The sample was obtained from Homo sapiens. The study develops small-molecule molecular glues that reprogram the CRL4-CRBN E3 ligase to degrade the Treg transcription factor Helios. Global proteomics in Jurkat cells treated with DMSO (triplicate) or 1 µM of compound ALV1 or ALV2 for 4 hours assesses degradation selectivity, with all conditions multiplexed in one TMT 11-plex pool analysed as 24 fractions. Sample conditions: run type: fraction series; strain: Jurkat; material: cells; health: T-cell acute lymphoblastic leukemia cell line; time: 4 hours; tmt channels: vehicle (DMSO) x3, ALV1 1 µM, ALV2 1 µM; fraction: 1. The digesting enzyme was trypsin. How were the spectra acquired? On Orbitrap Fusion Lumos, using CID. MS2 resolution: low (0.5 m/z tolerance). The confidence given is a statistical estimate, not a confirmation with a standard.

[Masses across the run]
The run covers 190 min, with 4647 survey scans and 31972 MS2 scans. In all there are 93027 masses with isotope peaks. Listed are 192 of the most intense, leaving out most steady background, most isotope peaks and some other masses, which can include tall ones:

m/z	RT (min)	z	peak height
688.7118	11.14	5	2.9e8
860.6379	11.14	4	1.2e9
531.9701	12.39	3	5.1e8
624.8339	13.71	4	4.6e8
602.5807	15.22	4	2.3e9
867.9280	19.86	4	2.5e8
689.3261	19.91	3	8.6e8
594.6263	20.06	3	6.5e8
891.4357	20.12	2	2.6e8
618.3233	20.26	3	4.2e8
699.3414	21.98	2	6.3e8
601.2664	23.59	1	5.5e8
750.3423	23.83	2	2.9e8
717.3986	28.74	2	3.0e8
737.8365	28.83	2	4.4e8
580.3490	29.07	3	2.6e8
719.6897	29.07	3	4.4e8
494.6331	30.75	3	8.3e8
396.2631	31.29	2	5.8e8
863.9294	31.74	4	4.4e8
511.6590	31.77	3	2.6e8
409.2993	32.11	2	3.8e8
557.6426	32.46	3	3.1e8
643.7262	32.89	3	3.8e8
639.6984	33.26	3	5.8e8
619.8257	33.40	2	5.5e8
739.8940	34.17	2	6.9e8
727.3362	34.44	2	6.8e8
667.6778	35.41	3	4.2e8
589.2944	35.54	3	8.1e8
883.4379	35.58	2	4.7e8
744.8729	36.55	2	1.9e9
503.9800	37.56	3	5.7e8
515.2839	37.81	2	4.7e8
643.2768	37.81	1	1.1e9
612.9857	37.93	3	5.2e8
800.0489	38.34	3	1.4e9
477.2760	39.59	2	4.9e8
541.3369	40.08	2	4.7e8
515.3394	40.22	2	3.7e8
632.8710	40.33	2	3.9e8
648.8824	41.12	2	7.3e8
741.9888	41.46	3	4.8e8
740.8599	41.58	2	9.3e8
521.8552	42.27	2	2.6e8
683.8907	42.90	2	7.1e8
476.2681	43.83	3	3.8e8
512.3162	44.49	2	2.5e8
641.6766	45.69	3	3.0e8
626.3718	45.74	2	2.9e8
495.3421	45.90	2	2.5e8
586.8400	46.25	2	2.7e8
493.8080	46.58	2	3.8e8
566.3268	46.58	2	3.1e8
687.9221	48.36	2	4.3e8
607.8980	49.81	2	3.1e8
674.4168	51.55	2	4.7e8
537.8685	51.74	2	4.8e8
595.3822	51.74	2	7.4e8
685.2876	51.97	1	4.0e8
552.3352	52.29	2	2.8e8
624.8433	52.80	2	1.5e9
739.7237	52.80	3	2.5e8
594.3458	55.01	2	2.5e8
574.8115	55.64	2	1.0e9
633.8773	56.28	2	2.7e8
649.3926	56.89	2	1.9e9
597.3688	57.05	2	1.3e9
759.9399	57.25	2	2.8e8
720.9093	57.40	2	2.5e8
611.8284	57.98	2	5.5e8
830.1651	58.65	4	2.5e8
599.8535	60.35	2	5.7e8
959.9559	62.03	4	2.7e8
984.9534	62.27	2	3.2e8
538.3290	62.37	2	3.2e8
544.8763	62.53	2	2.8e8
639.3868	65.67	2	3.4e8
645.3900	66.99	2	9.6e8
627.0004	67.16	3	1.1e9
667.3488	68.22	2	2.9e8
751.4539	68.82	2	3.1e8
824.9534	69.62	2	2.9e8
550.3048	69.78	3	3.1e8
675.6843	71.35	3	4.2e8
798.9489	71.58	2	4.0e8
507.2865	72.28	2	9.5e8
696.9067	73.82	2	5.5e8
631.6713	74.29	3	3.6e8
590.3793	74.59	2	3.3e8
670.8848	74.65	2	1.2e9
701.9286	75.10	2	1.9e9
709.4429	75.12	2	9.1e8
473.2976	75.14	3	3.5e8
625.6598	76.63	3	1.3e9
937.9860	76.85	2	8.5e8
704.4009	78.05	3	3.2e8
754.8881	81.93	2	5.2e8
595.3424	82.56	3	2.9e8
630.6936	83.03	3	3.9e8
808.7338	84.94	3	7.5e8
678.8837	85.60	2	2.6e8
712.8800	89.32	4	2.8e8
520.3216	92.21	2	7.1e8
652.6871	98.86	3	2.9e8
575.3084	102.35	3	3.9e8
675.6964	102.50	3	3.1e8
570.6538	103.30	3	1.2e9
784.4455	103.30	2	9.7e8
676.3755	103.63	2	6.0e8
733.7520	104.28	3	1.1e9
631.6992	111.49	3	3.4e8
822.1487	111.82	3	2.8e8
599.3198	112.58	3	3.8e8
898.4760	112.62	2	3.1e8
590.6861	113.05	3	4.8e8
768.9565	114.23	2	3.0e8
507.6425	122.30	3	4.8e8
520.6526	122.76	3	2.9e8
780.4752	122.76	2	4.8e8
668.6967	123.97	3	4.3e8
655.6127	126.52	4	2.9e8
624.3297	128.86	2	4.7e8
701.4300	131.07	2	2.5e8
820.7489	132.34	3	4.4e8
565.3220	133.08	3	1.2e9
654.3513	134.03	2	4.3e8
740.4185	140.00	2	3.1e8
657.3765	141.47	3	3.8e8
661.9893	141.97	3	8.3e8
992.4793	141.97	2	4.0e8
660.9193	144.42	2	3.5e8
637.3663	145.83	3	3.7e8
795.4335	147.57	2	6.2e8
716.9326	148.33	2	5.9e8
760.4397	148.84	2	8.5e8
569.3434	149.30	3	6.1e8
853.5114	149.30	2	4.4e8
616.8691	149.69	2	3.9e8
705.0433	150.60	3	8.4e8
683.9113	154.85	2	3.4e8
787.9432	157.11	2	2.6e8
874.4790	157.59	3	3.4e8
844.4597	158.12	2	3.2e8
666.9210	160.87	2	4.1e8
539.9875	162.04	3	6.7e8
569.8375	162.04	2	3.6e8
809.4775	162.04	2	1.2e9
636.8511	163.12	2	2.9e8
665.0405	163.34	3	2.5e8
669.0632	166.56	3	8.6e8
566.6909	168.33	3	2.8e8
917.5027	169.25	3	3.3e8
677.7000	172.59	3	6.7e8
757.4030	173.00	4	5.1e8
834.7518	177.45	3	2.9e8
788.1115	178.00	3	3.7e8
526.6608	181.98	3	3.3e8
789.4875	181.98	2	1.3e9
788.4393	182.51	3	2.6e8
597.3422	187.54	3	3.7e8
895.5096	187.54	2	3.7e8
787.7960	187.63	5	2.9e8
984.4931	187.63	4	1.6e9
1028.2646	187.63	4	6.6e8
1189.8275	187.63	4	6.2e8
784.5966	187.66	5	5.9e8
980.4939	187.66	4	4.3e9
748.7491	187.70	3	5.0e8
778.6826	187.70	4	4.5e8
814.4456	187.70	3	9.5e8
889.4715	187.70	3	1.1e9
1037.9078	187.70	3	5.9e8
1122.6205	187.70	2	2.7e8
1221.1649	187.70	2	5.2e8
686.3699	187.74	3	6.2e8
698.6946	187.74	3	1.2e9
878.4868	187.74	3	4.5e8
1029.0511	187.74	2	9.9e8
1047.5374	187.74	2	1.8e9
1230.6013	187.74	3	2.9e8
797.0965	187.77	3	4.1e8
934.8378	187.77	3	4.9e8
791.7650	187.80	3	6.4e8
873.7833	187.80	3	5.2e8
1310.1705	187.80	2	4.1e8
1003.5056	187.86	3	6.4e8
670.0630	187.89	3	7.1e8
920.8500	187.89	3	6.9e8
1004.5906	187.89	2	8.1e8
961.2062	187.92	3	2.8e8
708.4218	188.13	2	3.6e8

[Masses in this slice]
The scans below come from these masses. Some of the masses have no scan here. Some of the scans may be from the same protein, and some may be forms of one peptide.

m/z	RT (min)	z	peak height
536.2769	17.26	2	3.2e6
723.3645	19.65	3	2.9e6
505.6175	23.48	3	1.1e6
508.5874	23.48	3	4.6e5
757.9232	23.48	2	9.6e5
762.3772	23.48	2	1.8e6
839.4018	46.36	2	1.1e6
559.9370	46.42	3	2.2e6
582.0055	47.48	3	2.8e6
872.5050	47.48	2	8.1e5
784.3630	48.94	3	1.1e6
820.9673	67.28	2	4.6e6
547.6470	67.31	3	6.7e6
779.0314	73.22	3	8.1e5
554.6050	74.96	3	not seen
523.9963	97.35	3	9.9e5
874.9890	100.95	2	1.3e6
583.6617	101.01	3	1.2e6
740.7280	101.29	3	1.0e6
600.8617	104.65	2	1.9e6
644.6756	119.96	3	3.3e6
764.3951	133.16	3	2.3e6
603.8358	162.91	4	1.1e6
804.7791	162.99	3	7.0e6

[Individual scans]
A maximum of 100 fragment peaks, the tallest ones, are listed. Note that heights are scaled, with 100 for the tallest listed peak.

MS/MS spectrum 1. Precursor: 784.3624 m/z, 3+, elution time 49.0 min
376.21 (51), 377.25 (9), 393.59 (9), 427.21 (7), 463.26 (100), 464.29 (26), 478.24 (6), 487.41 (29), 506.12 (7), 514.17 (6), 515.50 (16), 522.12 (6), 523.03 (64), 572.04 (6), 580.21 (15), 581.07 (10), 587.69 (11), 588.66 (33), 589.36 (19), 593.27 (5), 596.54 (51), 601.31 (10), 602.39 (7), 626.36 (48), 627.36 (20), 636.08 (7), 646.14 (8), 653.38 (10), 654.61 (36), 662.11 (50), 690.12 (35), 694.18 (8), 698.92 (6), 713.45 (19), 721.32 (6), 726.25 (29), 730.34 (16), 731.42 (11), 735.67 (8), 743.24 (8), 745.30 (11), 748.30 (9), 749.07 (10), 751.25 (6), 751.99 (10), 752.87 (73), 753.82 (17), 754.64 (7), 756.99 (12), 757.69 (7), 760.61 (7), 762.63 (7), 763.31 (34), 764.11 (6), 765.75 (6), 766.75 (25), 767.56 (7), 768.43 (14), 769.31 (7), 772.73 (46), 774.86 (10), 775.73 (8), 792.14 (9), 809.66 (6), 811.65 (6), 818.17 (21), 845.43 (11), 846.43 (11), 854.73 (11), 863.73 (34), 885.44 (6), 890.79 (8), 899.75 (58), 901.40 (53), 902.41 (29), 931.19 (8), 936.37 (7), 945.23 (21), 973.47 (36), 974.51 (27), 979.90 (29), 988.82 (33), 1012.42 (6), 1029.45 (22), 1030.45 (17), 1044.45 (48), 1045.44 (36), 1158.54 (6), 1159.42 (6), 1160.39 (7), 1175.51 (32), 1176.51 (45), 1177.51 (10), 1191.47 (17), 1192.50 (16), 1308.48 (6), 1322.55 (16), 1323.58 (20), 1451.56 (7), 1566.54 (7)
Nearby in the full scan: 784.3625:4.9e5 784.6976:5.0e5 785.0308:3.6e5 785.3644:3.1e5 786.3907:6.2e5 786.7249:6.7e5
Candidate peptides:
#1 (tmt)-SGLNEDQAMM(ox)QDC(cam)YSK(tmt) (0.80)
#2 (tmt)-SGLNEDQAM(ox)MQDC(cam)YSK(tmt) (0.20)
Too few site-determining ions to place the modification firmly.
From: Serine/threonine-protein kinase SMG1 (SMG1, Q96Q15)
Peaks accounted for (best match):
  463.26 y2
  523.03 b8^2+
  901.40 y5
  376.21 y1
  662.11 b10^2+
  1044.45 b8
  626.36 y3
  1176.51 y7
  654.61 y8^2+
  973.47 b7
  1045.44 b8 iso1
  690.12 y9^2+
  863.73 b13^2+
  988.82 b15^2+
  588.66 b9^2+ or y7^2+
  1175.51 b9
  726.25 b11^2+
  902.41 y5 iso1
  487.41 b3 or b7^2+
  974.51 b7 iso1
  464.29 y2 iso1
  1029.45 y6
  627.36 y3 iso1
  1030.45 y6 iso1
  1322.55 b10
  730.34 b5
  515.50 y6^2+
  768.43 y4-18
  845.43 b6
  1177.51 y7 iso1
  601.31 b4
  377.25 y1 iso1
  1012.42 y6-17

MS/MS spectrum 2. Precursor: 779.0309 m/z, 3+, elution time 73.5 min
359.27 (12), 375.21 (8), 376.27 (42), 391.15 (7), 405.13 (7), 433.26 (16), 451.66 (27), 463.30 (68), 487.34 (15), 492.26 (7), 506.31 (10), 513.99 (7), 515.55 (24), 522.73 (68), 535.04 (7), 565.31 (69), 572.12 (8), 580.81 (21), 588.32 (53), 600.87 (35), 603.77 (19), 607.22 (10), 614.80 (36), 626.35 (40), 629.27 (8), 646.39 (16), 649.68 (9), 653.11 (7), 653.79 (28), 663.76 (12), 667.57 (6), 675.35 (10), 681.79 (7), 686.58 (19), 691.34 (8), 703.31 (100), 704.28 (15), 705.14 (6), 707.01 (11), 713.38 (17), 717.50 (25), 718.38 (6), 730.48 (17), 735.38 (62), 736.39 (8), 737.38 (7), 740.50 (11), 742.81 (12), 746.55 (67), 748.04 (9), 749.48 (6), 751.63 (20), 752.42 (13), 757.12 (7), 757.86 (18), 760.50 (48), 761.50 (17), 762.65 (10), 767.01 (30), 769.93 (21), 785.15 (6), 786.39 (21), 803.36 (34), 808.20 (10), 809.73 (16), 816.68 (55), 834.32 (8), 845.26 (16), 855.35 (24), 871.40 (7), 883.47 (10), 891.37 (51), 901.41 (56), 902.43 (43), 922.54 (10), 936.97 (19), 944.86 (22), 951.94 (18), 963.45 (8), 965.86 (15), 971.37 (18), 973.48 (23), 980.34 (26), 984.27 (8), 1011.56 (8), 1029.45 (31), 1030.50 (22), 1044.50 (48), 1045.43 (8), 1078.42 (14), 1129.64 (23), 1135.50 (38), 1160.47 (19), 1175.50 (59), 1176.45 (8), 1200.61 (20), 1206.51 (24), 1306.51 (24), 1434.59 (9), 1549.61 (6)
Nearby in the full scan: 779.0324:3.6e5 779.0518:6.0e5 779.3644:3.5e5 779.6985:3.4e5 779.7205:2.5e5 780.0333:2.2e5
Candidate peptides:
#1 (tmt)-SGLNEDQAMMQDC(cam)YSK(tmt) (0.99)
From: Serine/threonine-protein kinase SMG1 (SMG1, Q96Q15)
Peaks accounted for:
  463.30 y2
  522.73 b8^2+
  1175.50 b9
  901.41 y5
  588.32 b9^2+
  1044.50 b8
  376.27 y1
  626.35 y3
  803.36 y11^2+
  1029.45 y6
  653.79 b10^2+
  980.34 b15^2+
  1306.51 b10
  855.35 b13^2+
  973.48 b7
  1030.50 y6 iso1
  786.39 y4
  580.81 y7^2+
  936.97 b14^2+
  1160.47 y7
  971.37 b15-18^2+
  713.38 b5-17
  730.48 b5
  646.39 y8^2+
  845.26 b6
  487.34 b3
  359.27 y1-17
  1434.59 b11
  1176.45 b9 iso1
  1045.43 b8 iso1
  681.79 y9^2+
  1549.61 b12

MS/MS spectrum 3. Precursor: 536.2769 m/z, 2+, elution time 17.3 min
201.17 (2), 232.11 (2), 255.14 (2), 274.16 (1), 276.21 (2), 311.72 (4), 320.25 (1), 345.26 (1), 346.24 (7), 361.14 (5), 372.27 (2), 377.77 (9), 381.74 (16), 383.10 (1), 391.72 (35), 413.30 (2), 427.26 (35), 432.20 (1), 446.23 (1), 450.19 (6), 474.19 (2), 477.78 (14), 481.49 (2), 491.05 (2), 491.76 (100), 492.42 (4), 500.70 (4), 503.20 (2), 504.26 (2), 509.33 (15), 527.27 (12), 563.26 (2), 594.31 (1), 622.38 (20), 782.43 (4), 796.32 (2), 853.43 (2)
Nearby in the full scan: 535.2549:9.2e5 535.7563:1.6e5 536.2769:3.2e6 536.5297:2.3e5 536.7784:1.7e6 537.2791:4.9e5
Candidate peptides:
#1 (tmt)-AAHLC(cam)AEA (0.99)
From: Proliferation-associated protein 2G4 (PA2G4, Q9UQ80)
Peaks accounted for:
  491.76 b7^2+
  391.72 b5^2+
  427.26 b6^2+
  622.38 b4
  509.33 b3
  527.27 prec-18^2+
  450.19 y4
  311.72 b4^2+
  782.43 b5
  853.43 b6
  563.26 y5
  201.17 y2-18
  372.27 b2

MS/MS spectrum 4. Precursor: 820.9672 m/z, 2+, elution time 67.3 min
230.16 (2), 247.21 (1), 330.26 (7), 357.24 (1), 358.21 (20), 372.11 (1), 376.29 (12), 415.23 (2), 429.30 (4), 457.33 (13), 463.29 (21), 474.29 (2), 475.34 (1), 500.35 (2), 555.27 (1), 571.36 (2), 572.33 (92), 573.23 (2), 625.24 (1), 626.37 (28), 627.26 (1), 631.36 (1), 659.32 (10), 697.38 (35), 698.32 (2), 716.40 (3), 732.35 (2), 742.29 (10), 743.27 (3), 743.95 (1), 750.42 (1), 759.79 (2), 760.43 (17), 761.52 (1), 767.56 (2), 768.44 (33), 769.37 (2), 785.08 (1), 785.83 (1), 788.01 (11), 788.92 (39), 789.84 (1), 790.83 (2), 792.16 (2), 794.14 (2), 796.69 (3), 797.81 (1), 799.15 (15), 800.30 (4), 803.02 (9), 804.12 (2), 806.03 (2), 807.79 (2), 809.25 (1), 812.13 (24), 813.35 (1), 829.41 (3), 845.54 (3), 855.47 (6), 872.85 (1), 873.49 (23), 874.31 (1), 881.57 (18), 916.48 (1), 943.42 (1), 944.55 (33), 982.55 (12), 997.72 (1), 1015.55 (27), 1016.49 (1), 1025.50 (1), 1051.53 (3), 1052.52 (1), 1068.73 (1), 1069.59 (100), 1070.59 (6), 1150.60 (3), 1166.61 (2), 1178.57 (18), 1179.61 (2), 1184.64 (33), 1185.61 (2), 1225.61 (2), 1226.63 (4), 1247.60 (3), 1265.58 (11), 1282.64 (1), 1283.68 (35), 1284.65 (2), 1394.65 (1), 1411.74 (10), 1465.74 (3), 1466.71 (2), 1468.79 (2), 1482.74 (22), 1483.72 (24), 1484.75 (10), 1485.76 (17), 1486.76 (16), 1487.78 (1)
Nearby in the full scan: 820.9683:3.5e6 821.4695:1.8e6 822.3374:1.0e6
Candidate peptides:
#1 (tmt)-QVDSTLAAYSK(tmt) (0.99)
From: Zinc finger protein 507 (ZNF507, Q8TCN5)
Peaks accounted for:
  1069.59 y8
  572.33 b3
  1283.68 y10
  697.38 y4
  768.44 y5
  1184.64 y9
  944.55 b7
  626.37 y3
  1015.55 b8
  812.13 prec-18^2+
  873.49 b6
  463.29 y2
  358.21 b1
  1178.57 b9
  881.57 y6
  760.43 b5
  457.33 b2
  982.55 y7
  376.29 y1
  1265.58 b10
  659.32 b4
  330.26 a1
  855.47 b6-18
  1070.59 y8 iso1
  429.30 a2
  845.54 a6
  1051.53 y8-18
  1150.60 a9
  1247.60 b10-18
  1284.65 y10 iso1
  732.35 a5
  1179.61 b9 iso1
  769.37 y5 iso1
  1185.61 y9 iso1
  573.23 b3 iso1
  698.32 y4 iso1
  874.31 b6 iso1
  1016.49 b8 iso1
  1052.52 y8-18 iso1
  627.26 y3 iso1
  761.52 b5 iso1

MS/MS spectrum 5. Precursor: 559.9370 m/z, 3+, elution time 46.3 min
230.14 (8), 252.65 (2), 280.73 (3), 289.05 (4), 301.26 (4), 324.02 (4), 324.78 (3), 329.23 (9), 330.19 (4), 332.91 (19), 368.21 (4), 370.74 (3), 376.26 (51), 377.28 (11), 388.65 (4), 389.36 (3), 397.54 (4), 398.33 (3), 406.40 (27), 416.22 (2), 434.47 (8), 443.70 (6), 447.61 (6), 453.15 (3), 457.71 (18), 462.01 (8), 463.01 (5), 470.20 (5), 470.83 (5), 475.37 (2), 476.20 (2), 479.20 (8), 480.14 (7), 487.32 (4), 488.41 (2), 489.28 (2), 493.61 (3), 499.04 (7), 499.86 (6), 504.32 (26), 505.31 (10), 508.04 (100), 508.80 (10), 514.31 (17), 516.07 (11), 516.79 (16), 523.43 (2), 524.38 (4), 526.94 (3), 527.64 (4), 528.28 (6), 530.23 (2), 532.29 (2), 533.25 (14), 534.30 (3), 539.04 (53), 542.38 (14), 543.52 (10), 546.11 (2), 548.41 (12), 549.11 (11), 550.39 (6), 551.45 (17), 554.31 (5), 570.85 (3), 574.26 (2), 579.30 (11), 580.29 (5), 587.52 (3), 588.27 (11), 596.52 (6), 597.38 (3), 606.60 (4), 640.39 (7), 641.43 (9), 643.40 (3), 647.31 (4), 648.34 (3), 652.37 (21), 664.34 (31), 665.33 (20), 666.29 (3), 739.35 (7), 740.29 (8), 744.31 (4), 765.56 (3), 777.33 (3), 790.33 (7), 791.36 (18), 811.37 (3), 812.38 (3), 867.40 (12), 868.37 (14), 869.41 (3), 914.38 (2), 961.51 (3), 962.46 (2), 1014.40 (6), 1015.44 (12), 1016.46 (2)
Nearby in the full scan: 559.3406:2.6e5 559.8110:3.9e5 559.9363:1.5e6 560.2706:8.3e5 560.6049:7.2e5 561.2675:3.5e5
Candidate peptides:
#1 (tmt)-WYC(cam)QM(ox)C(cam)QK(tmt) (0.99)
From: DNA/RNA-binding protein KIN17 (KIN, O60870)
Peaks accounted for:
  508.04 b5^2+
  376.26 y1
  664.34 y3
  406.40 y4^2+
  504.32 y2
  332.91 y3^2+
  867.40 b4
  377.28 y1 iso1
  579.30 b2
  505.31 y2 iso1
  434.47 b4^2+
  739.35 b3
  1014.40 b5
  580.29 b2 iso1
  470.20 y5^2+
  487.32 y2-17
  811.37 y4
  416.22 b1

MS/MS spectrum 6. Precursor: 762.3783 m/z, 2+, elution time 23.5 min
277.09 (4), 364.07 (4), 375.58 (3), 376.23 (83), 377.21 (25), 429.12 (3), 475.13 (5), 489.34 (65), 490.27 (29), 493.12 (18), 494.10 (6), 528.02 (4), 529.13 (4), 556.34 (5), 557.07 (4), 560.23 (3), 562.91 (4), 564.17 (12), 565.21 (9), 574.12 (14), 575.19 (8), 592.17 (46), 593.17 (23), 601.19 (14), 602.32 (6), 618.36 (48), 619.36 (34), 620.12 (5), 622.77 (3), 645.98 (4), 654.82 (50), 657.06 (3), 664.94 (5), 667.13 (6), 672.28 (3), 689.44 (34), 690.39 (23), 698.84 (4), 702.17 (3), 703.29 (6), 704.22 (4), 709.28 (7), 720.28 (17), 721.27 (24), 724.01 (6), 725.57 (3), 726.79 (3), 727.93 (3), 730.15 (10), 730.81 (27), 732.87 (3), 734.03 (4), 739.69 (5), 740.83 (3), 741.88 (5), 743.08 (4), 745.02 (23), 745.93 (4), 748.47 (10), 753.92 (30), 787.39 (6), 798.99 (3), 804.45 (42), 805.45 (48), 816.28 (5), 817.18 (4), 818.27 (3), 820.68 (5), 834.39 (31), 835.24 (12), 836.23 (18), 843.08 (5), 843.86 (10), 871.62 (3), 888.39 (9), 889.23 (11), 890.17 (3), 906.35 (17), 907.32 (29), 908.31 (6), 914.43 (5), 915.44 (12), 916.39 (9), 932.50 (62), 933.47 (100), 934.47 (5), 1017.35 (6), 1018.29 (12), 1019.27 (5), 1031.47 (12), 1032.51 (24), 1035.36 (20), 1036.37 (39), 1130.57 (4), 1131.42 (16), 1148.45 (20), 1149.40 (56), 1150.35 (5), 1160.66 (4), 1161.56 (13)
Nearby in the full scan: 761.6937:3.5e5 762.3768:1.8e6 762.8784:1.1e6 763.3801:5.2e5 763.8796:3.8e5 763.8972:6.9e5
Candidate peptides:
#1 SEM(ox)EVQDAELK(tmt) (0.99)
From: Proliferation-associated protein 2G4 (PA2G4, Q9UQ80)
Peaks accounted for:
  376.23 y1
  489.34 y2
  932.50 y6
  654.82 y9^2+
  618.36 y3
  592.17 b5
  804.45 y5
  689.44 y4
  490.27 y2 iso1
  377.21 y1 iso1
  593.17 b5 iso1
  1035.36 b9
  1148.45 b10
  493.12 b4
  906.35 b8
  720.28 b6
  1131.42 b10-17
  574.12 b5-18
  1018.29 b9-17
  564.17 a5
  915.44 y6-17
  1031.47 y7
  889.23 b8-17
  888.39 b8-18
  494.10 b4 iso1
  787.39 y5-17
  703.29 b6-17
  1017.35 b9-18
  475.13 b4-18
  914.43 y6-18
  1019.27 b9-17 iso1
  364.07 b3
  1160.66 y8
  702.17 b6-18
  890.17 b8-17 iso1

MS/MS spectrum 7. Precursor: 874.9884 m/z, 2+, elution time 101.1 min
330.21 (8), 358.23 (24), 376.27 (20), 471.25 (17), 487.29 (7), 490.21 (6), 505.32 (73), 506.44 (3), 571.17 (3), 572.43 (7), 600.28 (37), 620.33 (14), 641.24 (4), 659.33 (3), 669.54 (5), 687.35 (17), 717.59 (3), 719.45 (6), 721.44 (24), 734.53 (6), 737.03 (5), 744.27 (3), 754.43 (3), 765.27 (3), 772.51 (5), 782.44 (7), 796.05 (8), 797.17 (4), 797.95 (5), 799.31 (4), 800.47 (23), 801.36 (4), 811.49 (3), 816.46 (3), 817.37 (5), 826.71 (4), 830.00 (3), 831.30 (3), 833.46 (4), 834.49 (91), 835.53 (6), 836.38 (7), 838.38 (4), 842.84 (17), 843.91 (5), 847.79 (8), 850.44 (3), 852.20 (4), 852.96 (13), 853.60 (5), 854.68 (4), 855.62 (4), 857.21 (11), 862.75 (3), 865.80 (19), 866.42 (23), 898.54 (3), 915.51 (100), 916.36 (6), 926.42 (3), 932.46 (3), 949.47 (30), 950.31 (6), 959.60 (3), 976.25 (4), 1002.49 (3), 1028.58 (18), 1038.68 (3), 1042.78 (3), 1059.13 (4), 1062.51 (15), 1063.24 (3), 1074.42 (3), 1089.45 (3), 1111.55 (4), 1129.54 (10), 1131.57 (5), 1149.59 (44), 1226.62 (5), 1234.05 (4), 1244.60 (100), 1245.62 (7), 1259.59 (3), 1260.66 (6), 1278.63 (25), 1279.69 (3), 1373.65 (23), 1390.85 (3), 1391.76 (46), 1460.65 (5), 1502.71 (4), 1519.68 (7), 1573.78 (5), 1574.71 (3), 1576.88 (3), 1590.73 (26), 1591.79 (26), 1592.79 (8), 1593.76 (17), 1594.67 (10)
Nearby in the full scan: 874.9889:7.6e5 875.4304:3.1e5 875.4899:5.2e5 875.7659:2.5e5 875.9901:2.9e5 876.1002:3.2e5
Candidate peptides:
#1 (tmt)-QLESLDLTDEK(tmt) (0.99)
From: Protein FAM118B (FAM118B, Q9BPY3)
Peaks accounted for:
  915.51 b6
  1244.60 b9
  834.49 y5
  505.32 y2
  1391.76 y10
  1149.59 y8
  600.28 b3
  949.47 y6
  1278.63 y9
  358.23 b1
  721.44 y4
  1373.65 b10
  800.47 b5
  376.27 y1
  865.80 prec-18^2+
  1028.58 b7
  687.35 b4
  471.25 b2
  1062.51 y7
  620.33 y3
  1129.54 b8
  330.21 a1
  782.44 b5-18
  1245.62 b9 iso1
  572.43 a3
  487.29 y2-18
  1260.66 y9-18
  916.36 b6 iso1
  950.31 y6 iso1
  835.53 y5 iso1
  772.51 a5
  1226.62 b9-18
  1131.57 y8-18
  801.36 b5 iso1
  1111.55 b8-18
  1279.69 y9 iso1
  816.46 y5-18
  659.33 a4
  932.46 y6-17
  898.54 b6-17
  506.44 y2 iso1

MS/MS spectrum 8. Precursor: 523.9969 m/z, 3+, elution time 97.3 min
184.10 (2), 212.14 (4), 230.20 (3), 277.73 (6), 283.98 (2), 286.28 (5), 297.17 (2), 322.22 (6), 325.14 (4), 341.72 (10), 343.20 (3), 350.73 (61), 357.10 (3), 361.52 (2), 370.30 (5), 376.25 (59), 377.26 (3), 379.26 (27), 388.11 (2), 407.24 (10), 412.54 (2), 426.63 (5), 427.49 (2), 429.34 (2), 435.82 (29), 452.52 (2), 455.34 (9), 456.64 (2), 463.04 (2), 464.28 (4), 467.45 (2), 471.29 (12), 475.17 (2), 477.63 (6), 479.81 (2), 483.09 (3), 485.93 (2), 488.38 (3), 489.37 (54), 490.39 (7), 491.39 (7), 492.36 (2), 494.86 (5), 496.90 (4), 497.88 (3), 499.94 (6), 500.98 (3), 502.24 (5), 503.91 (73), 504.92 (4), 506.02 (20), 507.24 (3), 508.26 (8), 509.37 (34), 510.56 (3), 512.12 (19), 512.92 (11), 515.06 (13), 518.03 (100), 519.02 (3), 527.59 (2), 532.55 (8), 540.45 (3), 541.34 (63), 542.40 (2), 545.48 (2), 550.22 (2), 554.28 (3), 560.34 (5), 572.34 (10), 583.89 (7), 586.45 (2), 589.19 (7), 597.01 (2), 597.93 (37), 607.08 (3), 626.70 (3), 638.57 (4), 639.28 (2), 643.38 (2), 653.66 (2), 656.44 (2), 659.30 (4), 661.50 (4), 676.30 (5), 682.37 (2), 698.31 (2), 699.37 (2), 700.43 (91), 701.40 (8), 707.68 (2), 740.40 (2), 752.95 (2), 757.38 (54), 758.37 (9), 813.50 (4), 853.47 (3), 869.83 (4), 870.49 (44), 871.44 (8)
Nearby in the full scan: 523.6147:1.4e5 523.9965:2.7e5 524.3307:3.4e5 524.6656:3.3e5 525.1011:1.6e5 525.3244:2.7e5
Candidate peptides:
#1 (tmt)-LQTQGLGT(-h2o)ALK(tmt) (0.85)
#2 none of these (0.15)
From: ERO1-like protein alpha (ERO1A, Q96HE7) (or a close relative)
Peaks accounted for:
  518.03 prec-18^3+
  700.43 y5 or b4
  541.34 b9^2+
  350.73 y5^2+
  376.25 y1
  757.38 b5
  489.37 y2
  870.49 y7 or b6
  597.93 b10^2+
  435.82 y7^2+ or b6^2+
  379.26 b5^2+
  506.02 b8^2+
  471.29 b2
  407.24 y6^2+
  572.34 b3
  455.34 b7-18^2+
  758.37 b5 iso1
  490.39 y2 iso1
  560.34 y3
  813.50 y6
  377.26 y1 iso1
  343.20 b1
  643.38 y4

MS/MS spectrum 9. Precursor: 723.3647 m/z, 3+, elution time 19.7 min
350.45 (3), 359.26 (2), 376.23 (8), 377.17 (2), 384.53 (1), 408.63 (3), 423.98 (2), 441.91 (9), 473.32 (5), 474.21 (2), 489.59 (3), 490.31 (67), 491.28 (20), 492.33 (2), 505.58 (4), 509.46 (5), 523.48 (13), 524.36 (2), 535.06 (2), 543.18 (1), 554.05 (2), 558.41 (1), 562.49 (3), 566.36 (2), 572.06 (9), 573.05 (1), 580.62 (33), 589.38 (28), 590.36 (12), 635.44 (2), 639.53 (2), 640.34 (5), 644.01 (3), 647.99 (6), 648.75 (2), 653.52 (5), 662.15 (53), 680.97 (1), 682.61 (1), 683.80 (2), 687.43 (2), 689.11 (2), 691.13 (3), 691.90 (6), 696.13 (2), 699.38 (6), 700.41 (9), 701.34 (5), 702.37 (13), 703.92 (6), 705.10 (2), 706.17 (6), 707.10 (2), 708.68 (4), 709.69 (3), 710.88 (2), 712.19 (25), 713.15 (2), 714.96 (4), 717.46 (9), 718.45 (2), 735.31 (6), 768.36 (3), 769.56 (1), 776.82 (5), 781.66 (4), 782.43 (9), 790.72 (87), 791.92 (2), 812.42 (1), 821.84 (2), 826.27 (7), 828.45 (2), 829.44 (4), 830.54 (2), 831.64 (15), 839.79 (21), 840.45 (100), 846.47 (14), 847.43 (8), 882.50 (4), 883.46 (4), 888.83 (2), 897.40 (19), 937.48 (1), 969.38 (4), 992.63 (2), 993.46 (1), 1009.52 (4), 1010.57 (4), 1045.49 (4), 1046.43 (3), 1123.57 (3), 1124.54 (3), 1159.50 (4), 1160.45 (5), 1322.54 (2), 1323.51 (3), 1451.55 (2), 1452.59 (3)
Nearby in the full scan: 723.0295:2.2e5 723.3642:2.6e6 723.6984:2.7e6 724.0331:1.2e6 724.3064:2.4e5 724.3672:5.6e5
Candidate peptides:
#1 (tmt)-HASDQNYNYEQVNK(tmt) (0.99)
From: Zinc finger protein 507 (ZNF507, Q8TCN5)
Peaks accounted for:
  790.72 b11^2+
  490.31 y2
  662.15 b9^2+
  580.62 b8^2+
  589.38 y3
  839.79 b12^2+
  491.28 y2 iso1
  897.40 b13^2+
  846.47 y5
  523.48 b7^2+
  590.36 y3 iso1
  700.41 y4-17
  441.91 b6^2+
  717.46 y4
  847.43 y5 iso1
  376.23 y1
  699.38 y4-18
  473.32 y2-17
  701.34 y4-17 iso1
  640.34 b4
  1159.50 b8
  1045.49 b7
  1009.52 y6
  882.50 b6
  829.44 y5-17
  1123.57 y7
  1046.43 b7 iso1
  644.01 y8^2+
  768.36 b5
  1124.54 y7 iso1
  562.49 y7^2+
  830.54 y5-17 iso1
  718.45 y4 iso1
  474.21 y2-17 iso1
  1322.54 b9
  377.17 y1 iso1

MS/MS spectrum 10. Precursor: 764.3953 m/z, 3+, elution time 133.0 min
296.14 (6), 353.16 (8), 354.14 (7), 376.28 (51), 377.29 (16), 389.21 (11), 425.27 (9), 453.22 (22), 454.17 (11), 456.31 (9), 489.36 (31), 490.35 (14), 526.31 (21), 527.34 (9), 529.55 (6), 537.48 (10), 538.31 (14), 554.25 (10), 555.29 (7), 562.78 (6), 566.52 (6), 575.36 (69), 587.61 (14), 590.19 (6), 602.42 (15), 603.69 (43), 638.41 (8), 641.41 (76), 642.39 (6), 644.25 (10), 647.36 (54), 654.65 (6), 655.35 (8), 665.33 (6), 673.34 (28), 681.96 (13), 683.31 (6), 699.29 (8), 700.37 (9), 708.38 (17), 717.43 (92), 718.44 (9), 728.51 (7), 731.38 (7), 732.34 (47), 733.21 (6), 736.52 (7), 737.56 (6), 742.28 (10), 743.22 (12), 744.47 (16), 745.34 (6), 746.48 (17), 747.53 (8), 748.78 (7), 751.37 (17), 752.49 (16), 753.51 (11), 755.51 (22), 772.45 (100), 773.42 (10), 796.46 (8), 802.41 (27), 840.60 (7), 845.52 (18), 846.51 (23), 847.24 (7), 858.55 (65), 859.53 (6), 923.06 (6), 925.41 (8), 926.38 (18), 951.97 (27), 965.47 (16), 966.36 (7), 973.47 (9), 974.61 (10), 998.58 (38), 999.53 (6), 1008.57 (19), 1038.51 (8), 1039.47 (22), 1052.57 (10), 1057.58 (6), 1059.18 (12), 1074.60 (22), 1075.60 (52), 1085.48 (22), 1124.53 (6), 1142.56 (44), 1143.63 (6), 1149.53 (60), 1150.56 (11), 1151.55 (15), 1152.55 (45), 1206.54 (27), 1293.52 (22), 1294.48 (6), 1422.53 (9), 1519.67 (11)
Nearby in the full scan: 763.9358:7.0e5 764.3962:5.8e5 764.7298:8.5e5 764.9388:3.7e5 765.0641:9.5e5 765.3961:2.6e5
Candidate peptides:
#1 (tmt)-LIANMPESGPSYEFHLTR (0.99)
From: ERO1-like protein alpha (ERO1A, Q96HE7)
Peaks accounted for:
  772.45 b5
  641.41 b4
  575.36 y9^2+
  1149.53 y9
  647.36 y11^2+
  1142.56 b9
  603.69 y10^2+
  998.58 b7
  673.34 y5
  802.41 y6
  951.97 b15^2+
  1206.54 y10
  1293.52 y11
  1085.48 b8
  526.31 y4
  1008.57 b16^2+
  751.37 y13-18^2+
  744.47 a5
  965.47 y7
  1059.18 b17^2+
  1519.67 y13
  1150.56 y9 iso1
  389.21 y3
  773.42 b5 iso1
  1052.57 y8
  1422.53 y12
  456.31 b2
  638.41 y11-18^2+
  736.52 b12-18^2+
  966.36 y7 iso1
  562.78 b9-18^2+
  642.39 b4 iso1
  1143.63 b9 iso1
  1057.58 a8
  1124.53 b9-18
  1294.48 y11 iso1

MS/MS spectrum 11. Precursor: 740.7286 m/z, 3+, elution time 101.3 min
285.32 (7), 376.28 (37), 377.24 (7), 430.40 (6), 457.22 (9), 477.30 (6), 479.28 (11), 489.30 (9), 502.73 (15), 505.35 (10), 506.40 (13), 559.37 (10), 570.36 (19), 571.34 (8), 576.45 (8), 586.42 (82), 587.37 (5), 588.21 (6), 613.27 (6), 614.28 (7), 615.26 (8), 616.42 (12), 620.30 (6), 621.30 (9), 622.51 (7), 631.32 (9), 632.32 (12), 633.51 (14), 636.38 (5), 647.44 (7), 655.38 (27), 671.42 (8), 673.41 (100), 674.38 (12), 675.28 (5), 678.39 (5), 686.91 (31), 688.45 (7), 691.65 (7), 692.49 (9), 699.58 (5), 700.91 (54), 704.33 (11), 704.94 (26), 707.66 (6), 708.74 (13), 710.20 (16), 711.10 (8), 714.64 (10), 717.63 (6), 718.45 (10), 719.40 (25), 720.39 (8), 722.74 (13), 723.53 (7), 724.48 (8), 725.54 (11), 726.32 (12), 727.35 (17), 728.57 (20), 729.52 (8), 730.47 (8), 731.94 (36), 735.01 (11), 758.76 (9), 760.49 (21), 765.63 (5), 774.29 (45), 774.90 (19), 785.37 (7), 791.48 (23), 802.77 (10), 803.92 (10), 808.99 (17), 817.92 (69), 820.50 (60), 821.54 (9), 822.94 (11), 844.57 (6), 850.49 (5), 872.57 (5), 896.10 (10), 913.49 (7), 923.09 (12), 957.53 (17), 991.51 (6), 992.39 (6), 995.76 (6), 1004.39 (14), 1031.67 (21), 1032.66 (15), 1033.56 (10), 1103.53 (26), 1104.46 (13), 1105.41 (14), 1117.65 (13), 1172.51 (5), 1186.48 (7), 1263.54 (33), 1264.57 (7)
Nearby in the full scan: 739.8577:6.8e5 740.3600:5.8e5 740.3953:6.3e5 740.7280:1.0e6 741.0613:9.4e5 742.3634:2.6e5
Candidate peptides:
#1 (tmt)-SISVNNC(cam)VC(cam)HFSPLK(tmt) (0.99)
From: Proliferation-associated protein 2G4 (PA2G4, Q9UQ80)
Peaks accounted for:
  673.41 y4
  586.42 y3
  817.92 b12^2+
  820.50 y5
  700.91 b10^2+
  774.29 b11^2+
  376.28 y1
  1263.54 b9
  655.38 y4-18
  1103.53 b8
  808.99 b12-18^2+
  957.53 y6
  502.73 b7^2+
  1004.39 b7
  1104.46 b8 iso1
  1117.65 y7
  923.09 b14^2+
  674.38 y4 iso1
  616.42 b4
  632.32 b9^2+
  735.01 prec-18^3+
  479.28 y6^2+
  559.37 y7^2+
  802.77 y11^2+
  896.10 y13^2+
  821.54 y5 iso1
  489.30 y2
  1264.57 b9 iso1
  377.24 y1 iso1
  844.57 b6
  430.40 b2
  587.37 y3 iso1

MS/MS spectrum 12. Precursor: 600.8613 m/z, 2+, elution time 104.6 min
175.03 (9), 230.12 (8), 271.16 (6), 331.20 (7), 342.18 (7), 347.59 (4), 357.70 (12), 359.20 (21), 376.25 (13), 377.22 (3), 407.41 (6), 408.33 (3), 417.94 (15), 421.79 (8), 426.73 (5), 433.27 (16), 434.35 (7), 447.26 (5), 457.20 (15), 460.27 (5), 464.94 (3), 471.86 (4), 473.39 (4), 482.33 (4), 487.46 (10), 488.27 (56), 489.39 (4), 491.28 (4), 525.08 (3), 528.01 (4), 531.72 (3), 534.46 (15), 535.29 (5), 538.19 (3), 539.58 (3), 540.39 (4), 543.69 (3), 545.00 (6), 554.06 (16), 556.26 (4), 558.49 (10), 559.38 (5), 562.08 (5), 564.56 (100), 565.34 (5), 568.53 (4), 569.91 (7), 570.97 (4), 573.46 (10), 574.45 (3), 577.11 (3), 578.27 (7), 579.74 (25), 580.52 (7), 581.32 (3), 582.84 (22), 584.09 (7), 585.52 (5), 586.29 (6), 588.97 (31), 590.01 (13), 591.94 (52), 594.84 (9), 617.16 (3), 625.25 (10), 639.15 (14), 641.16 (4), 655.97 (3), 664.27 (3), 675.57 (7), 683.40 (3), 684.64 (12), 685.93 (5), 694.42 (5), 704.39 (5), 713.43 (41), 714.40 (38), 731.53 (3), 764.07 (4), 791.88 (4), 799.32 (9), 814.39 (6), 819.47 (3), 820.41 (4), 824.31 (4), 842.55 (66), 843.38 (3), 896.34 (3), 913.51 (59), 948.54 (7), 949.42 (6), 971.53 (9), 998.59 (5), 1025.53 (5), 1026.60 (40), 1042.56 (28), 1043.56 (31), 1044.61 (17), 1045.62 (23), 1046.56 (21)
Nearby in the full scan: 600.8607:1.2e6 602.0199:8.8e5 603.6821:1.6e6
Candidate peptides:
#1 (tmt)-EELLQALR (0.95)
From: Exonuclease 3'-5' domain-containing protein 2 (EXD2, Q9NVH0)
Peaks accounted for:
  842.55 y7
  913.51 b6
  488.27 b2
  591.94 prec-18^2+
  713.43 y6
  1026.60 b7
  359.20 y3 or b1
  573.46 a3
  175.03 y1
  421.79 y7^2+
  342.18 y3-17
  331.20 a1
  271.16 y2-17
  460.27 a2
  998.59 a7
  489.39 b2 iso1
  843.38 y7 iso1

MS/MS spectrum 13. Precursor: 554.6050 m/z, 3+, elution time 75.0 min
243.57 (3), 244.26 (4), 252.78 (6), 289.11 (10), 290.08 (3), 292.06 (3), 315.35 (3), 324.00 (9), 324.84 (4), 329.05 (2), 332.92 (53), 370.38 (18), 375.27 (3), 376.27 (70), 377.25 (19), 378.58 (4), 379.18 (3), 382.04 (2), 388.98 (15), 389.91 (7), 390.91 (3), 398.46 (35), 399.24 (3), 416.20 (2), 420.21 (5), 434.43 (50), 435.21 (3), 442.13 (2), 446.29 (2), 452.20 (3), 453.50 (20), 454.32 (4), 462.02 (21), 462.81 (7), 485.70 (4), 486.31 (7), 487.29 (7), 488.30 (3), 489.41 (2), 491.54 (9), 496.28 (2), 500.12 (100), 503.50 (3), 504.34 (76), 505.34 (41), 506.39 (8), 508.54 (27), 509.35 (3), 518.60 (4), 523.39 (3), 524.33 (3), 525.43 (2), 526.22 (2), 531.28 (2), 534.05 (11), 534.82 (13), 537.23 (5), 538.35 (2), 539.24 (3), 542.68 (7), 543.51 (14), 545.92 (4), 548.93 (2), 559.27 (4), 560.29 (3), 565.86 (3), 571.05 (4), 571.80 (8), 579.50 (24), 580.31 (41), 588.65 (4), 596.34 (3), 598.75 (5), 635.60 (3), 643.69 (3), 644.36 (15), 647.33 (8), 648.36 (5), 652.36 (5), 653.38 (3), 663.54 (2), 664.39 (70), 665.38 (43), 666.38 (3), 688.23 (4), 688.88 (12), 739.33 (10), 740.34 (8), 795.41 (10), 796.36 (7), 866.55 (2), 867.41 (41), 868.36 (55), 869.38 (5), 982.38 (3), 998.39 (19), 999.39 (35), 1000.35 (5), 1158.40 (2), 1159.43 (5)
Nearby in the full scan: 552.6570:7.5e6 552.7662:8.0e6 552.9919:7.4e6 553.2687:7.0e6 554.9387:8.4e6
Compared with scan 5, this peptide measures about 16.00 Da lighter. The peaks in common include scan 5's b1, b3, b4, b4^2+, y1, y2, y3 and y3^2+. Shifted by that mass, divided by the ion's charge: scan 5's b5 to 998.39, b5^2+ to 500.12, y4 to 795.41, y4^2+ to 398.46, y5^2+ to 462.02.
Candidate peptides:
#1 (tmt)-WYC(cam)QMC(cam)QK(tmt) (0.99)
From: DNA/RNA-binding protein KIN17 (KIN, O60870)
Peaks accounted for:
  500.12 b5^2+
  504.34 y2
  376.27 y1
  664.39 y3
  332.92 y3^2+
  434.43 b4^2+
  867.41 b4
  398.46 y4^2+
  579.50 b6^2+ or b2
  462.02 y5^2+
  377.25 y1 iso1
  998.39 b5
  370.38 b3^2+
  739.33 b3
  795.41 y4
  647.33 y3-17
  487.29 y2-17
  486.31 y2-18
  416.20 b1
  1158.40 b6

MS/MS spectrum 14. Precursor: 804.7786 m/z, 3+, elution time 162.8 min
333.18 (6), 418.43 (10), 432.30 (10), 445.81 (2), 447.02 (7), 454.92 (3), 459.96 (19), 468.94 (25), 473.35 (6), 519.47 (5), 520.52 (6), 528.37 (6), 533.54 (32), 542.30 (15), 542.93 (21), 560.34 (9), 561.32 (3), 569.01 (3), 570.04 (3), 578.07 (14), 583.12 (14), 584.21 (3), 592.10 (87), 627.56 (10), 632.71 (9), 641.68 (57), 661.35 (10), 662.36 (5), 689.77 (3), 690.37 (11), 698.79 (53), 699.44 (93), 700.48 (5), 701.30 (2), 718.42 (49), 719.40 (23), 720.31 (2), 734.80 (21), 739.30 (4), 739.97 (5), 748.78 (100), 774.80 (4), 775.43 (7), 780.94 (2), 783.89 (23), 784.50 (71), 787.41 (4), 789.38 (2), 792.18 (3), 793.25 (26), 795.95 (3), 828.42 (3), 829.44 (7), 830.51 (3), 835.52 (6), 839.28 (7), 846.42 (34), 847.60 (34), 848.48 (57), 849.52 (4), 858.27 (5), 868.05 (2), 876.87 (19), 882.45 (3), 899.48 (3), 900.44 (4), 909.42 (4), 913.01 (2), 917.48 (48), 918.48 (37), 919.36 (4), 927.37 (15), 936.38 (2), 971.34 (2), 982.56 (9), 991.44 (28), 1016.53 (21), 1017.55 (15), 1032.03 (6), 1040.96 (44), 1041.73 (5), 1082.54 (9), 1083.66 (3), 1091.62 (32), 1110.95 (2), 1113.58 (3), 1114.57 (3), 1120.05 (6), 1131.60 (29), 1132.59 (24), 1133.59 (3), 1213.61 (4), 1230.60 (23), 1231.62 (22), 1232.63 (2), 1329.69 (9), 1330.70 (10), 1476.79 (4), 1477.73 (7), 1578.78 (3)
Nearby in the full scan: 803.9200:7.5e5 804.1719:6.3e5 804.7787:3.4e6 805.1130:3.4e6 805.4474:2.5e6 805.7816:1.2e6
Candidate peptides:
#1 (tmt)-IANVAHTFVVDVAQGTQVTGR (0.99)
From: Proliferation-associated protein 2G4 (PA2G4, Q9UQ80)
Peaks accounted for:
  748.78 b12^2+
  592.10 b9^2+
  641.68 b10^2+
  698.79 b11^2+
  718.42 y7
  917.48 y9
  1040.96 b18^2+
  846.42 y8
  1131.60 y11
  468.94 b7^2+
  1132.59 y11 iso1
  1230.60 y12
  719.40 y7 iso1
  783.89 b13^2+
  1231.62 y12 iso1
  1016.53 y10
  876.87 b15^2+
  542.30 y5-18 or b8^2+
  927.37 b16^2+
  1017.55 y10 iso1
  418.43 b6^2+
  432.30 y4
  661.35 y6
  560.34 y5
  1329.69 y13
  1082.54 b19-17^2+ or b19-18^2+
  829.44 y8-17
  333.18 y3
  528.37 b3
  835.52 b6
  662.36 y6 iso1
  1476.79 y14
  1213.61 y12-17
  900.44 y9-17
  561.32 y5 iso1
  1114.57 y11-17
  828.42 y8-18
  830.51 y8-17 iso1
  899.48 y9-18
  1113.58 y11-18
  789.38 y15^2+

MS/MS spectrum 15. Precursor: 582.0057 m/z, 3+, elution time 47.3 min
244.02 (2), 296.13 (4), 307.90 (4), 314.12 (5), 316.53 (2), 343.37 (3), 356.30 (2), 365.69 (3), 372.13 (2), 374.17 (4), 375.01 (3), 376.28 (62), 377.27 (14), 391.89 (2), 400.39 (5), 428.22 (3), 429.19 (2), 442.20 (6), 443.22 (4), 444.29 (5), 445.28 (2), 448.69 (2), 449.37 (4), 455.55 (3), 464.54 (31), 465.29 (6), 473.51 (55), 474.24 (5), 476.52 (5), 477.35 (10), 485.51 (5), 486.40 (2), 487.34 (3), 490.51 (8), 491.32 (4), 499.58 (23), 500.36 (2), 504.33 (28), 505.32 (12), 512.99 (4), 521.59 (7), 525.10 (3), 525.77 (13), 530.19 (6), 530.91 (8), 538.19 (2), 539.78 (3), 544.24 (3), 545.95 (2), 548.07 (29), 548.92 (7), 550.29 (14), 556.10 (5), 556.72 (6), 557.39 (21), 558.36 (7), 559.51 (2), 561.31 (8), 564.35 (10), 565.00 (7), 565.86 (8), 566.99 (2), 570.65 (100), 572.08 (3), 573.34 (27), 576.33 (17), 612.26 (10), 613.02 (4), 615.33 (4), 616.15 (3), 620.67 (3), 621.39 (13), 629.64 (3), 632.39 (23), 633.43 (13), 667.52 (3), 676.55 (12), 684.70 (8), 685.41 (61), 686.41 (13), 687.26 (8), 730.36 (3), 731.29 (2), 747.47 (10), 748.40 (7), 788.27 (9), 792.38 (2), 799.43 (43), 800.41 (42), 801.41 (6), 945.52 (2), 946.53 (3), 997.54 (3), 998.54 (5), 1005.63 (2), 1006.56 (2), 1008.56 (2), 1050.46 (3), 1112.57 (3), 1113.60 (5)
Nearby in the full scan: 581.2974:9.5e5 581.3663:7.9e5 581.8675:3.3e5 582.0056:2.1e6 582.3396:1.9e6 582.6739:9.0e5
Candidate peptides:
#1 (tmt)-TIIQNPTDQQK(tmt) (0.99)
From: Proliferation-associated protein 2G4 (PA2G4, Q9UQ80)
Peaks accounted for:
  376.28 y1
  685.41 b4
  473.51 y6^2+
  799.43 b5
  548.07 b8-18^2+
  504.33 y2
  499.58 b7^2+
  632.39 y3
  557.39 b3
  576.33 prec-18^3+
  377.27 y1 iso1
  686.41 b4 iso1
  505.32 y2 iso1
  747.47 y4
  490.51 b7-18^2+
  558.36 b3 iso1
  444.29 b2
  615.33 y3-17
  730.36 y4-17
  1112.57 b8
  487.34 y2-17
  997.54 b7
  945.52 y6
  731.29 y4-17 iso1

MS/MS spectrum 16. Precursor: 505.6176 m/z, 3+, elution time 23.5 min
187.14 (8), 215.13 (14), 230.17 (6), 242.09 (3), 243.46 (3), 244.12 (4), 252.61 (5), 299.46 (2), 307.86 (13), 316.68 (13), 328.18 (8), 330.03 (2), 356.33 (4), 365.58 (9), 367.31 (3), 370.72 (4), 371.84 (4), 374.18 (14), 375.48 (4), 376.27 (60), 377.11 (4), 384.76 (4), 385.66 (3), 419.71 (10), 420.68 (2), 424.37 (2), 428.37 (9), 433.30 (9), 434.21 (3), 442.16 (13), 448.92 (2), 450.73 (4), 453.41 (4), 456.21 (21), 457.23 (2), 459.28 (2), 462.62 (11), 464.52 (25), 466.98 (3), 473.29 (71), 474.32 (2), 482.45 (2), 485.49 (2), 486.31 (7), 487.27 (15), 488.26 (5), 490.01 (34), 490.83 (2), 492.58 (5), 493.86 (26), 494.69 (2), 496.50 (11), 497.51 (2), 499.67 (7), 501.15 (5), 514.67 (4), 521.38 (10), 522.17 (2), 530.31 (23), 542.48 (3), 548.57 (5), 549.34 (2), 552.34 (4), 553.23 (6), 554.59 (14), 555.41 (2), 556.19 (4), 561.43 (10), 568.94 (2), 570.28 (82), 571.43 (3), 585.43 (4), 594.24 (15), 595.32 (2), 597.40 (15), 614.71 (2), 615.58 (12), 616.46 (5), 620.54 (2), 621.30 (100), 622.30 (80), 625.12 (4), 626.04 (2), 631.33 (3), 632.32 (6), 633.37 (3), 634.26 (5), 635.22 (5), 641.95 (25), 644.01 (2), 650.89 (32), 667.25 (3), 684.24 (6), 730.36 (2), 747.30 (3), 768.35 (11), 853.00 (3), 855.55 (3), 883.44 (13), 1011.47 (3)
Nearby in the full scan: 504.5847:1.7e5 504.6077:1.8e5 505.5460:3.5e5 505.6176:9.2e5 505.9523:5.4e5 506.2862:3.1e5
Against scan 15, this peptide measures about 229.16 Da lighter. Recurring here: that scan's y1, y3, y4 and y6^2+. Moved by the same mass: that scan's b2 to 215.13, b3 to 328.18, b4 to 456.21, b7 to 768.35, b8 to 883.44.
Candidate peptides:
#1 TIIQNPTDQQK(tmt) (0.99)
From: Proliferation-associated protein 2G4 (PA2G4, Q9UQ80)
Peaks accounted for:
  570.28 b5 or b10^2+
  473.29 y6^2+
  376.27 y1
  650.89 y9^2+
  641.95 y9-18^2+
  530.31 y7^2+
  456.21 b4
  594.24 y8^2+
  487.27 y2-17
  215.13 b2
  374.18 y4^2+
  883.44 b8
  442.16 b8^2+
  316.68 y3^2+
  768.35 b7
  521.38 y7-18^2+
  561.43 b10-18^2+
  433.30 b8-18^2+
  328.18 b3
  187.14 a2
  486.31 y2-18
  632.32 y3
  488.26 y2-17 iso1
  377.11 y1 iso1
  633.37 y3 iso1
  747.30 y4
  1011.47 b9
  457.23 b4 iso1

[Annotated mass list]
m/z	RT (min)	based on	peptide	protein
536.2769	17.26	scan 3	(tmt)-AAHLC(cam)AEA	PA2G4
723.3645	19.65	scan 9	(tmt)-HASDQNYNYEQVNK(tmt)	ZNF507
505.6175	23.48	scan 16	TIIQNPTDQQK(tmt)	PA2G4
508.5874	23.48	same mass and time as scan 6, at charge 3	SEM(ox)EVQDAELK(tmt)	PA2G4
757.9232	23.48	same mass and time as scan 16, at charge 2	TIIQNPTDQQK(tmt)	PA2G4
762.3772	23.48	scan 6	SEM(ox)EVQDAELK(tmt)	PA2G4
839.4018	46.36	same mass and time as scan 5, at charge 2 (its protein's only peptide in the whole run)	(tmt)-WYC(cam)QM(ox)C(cam)QK(tmt)	KIN (rests on one peptide)
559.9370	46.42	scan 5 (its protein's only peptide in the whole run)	(tmt)-WYC(cam)QM(ox)C(cam)QK(tmt)	KIN (rests on one peptide)
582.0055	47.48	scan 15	(tmt)-TIIQNPTDQQK(tmt)	PA2G4
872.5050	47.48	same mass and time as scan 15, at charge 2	(tmt)-TIIQNPTDQQK(tmt)	PA2G4
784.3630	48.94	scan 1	(tmt)-SGLNEDQAMM(ox)QDC(cam)YSK(tmt) (site uncertain)	SMG1
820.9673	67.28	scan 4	(tmt)-QVDSTLAAYSK(tmt)	ZNF507
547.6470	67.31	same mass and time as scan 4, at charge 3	(tmt)-QVDSTLAAYSK(tmt)	ZNF507
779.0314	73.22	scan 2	(tmt)-SGLNEDQAMMQDC(cam)YSK(tmt)	SMG1
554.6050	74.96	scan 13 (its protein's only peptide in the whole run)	(tmt)-WYC(cam)QMC(cam)QK(tmt)	KIN (rests on one peptide)
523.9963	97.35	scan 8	(tmt)-LQTQGLGT(-h2o)ALK(tmt)	ERO1A (or a close relative)
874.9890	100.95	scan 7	(tmt)-QLESLDLTDEK(tmt)	FAM118B
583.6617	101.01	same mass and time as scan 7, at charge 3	(tmt)-QLESLDLTDEK(tmt)	FAM118B
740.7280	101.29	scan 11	(tmt)-SISVNNC(cam)VC(cam)HFSPLK(tmt)	PA2G4
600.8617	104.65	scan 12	(tmt)-EELLQALR	EXD2
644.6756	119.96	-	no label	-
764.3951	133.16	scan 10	(tmt)-LIANMPESGPSYEFHLTR	ERO1A
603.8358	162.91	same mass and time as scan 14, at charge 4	(tmt)-IANVAHTFVVDVAQGTQVTGR	PA2G4
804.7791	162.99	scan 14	(tmt)-IANVAHTFVVDVAQGTQVTGR	PA2G4

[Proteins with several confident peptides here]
- Scans 3, 6, 11, 14, 15 and 16: 5 peptides of Proliferation-associated protein 2G4 (PA2G4, Q9UQ80). These scans cover residues 79-93, 118-138, 145-152, 200-210 and 345-355 of its 394 residues.
- Scans 4 and 9: 2 peptides of Zinc finger protein 507 (ZNF507, Q8TCN5). These scans cover residues 532-542 and 808-821 of its 953 residues.
- Scans 8 and 10: 2 peptides of ERO1-like protein alpha (ERO1A, Q96HE7). These scans cover residues 403-413 and 420-437 of its 468 residues. 1 of the peptides could also come from a close relative.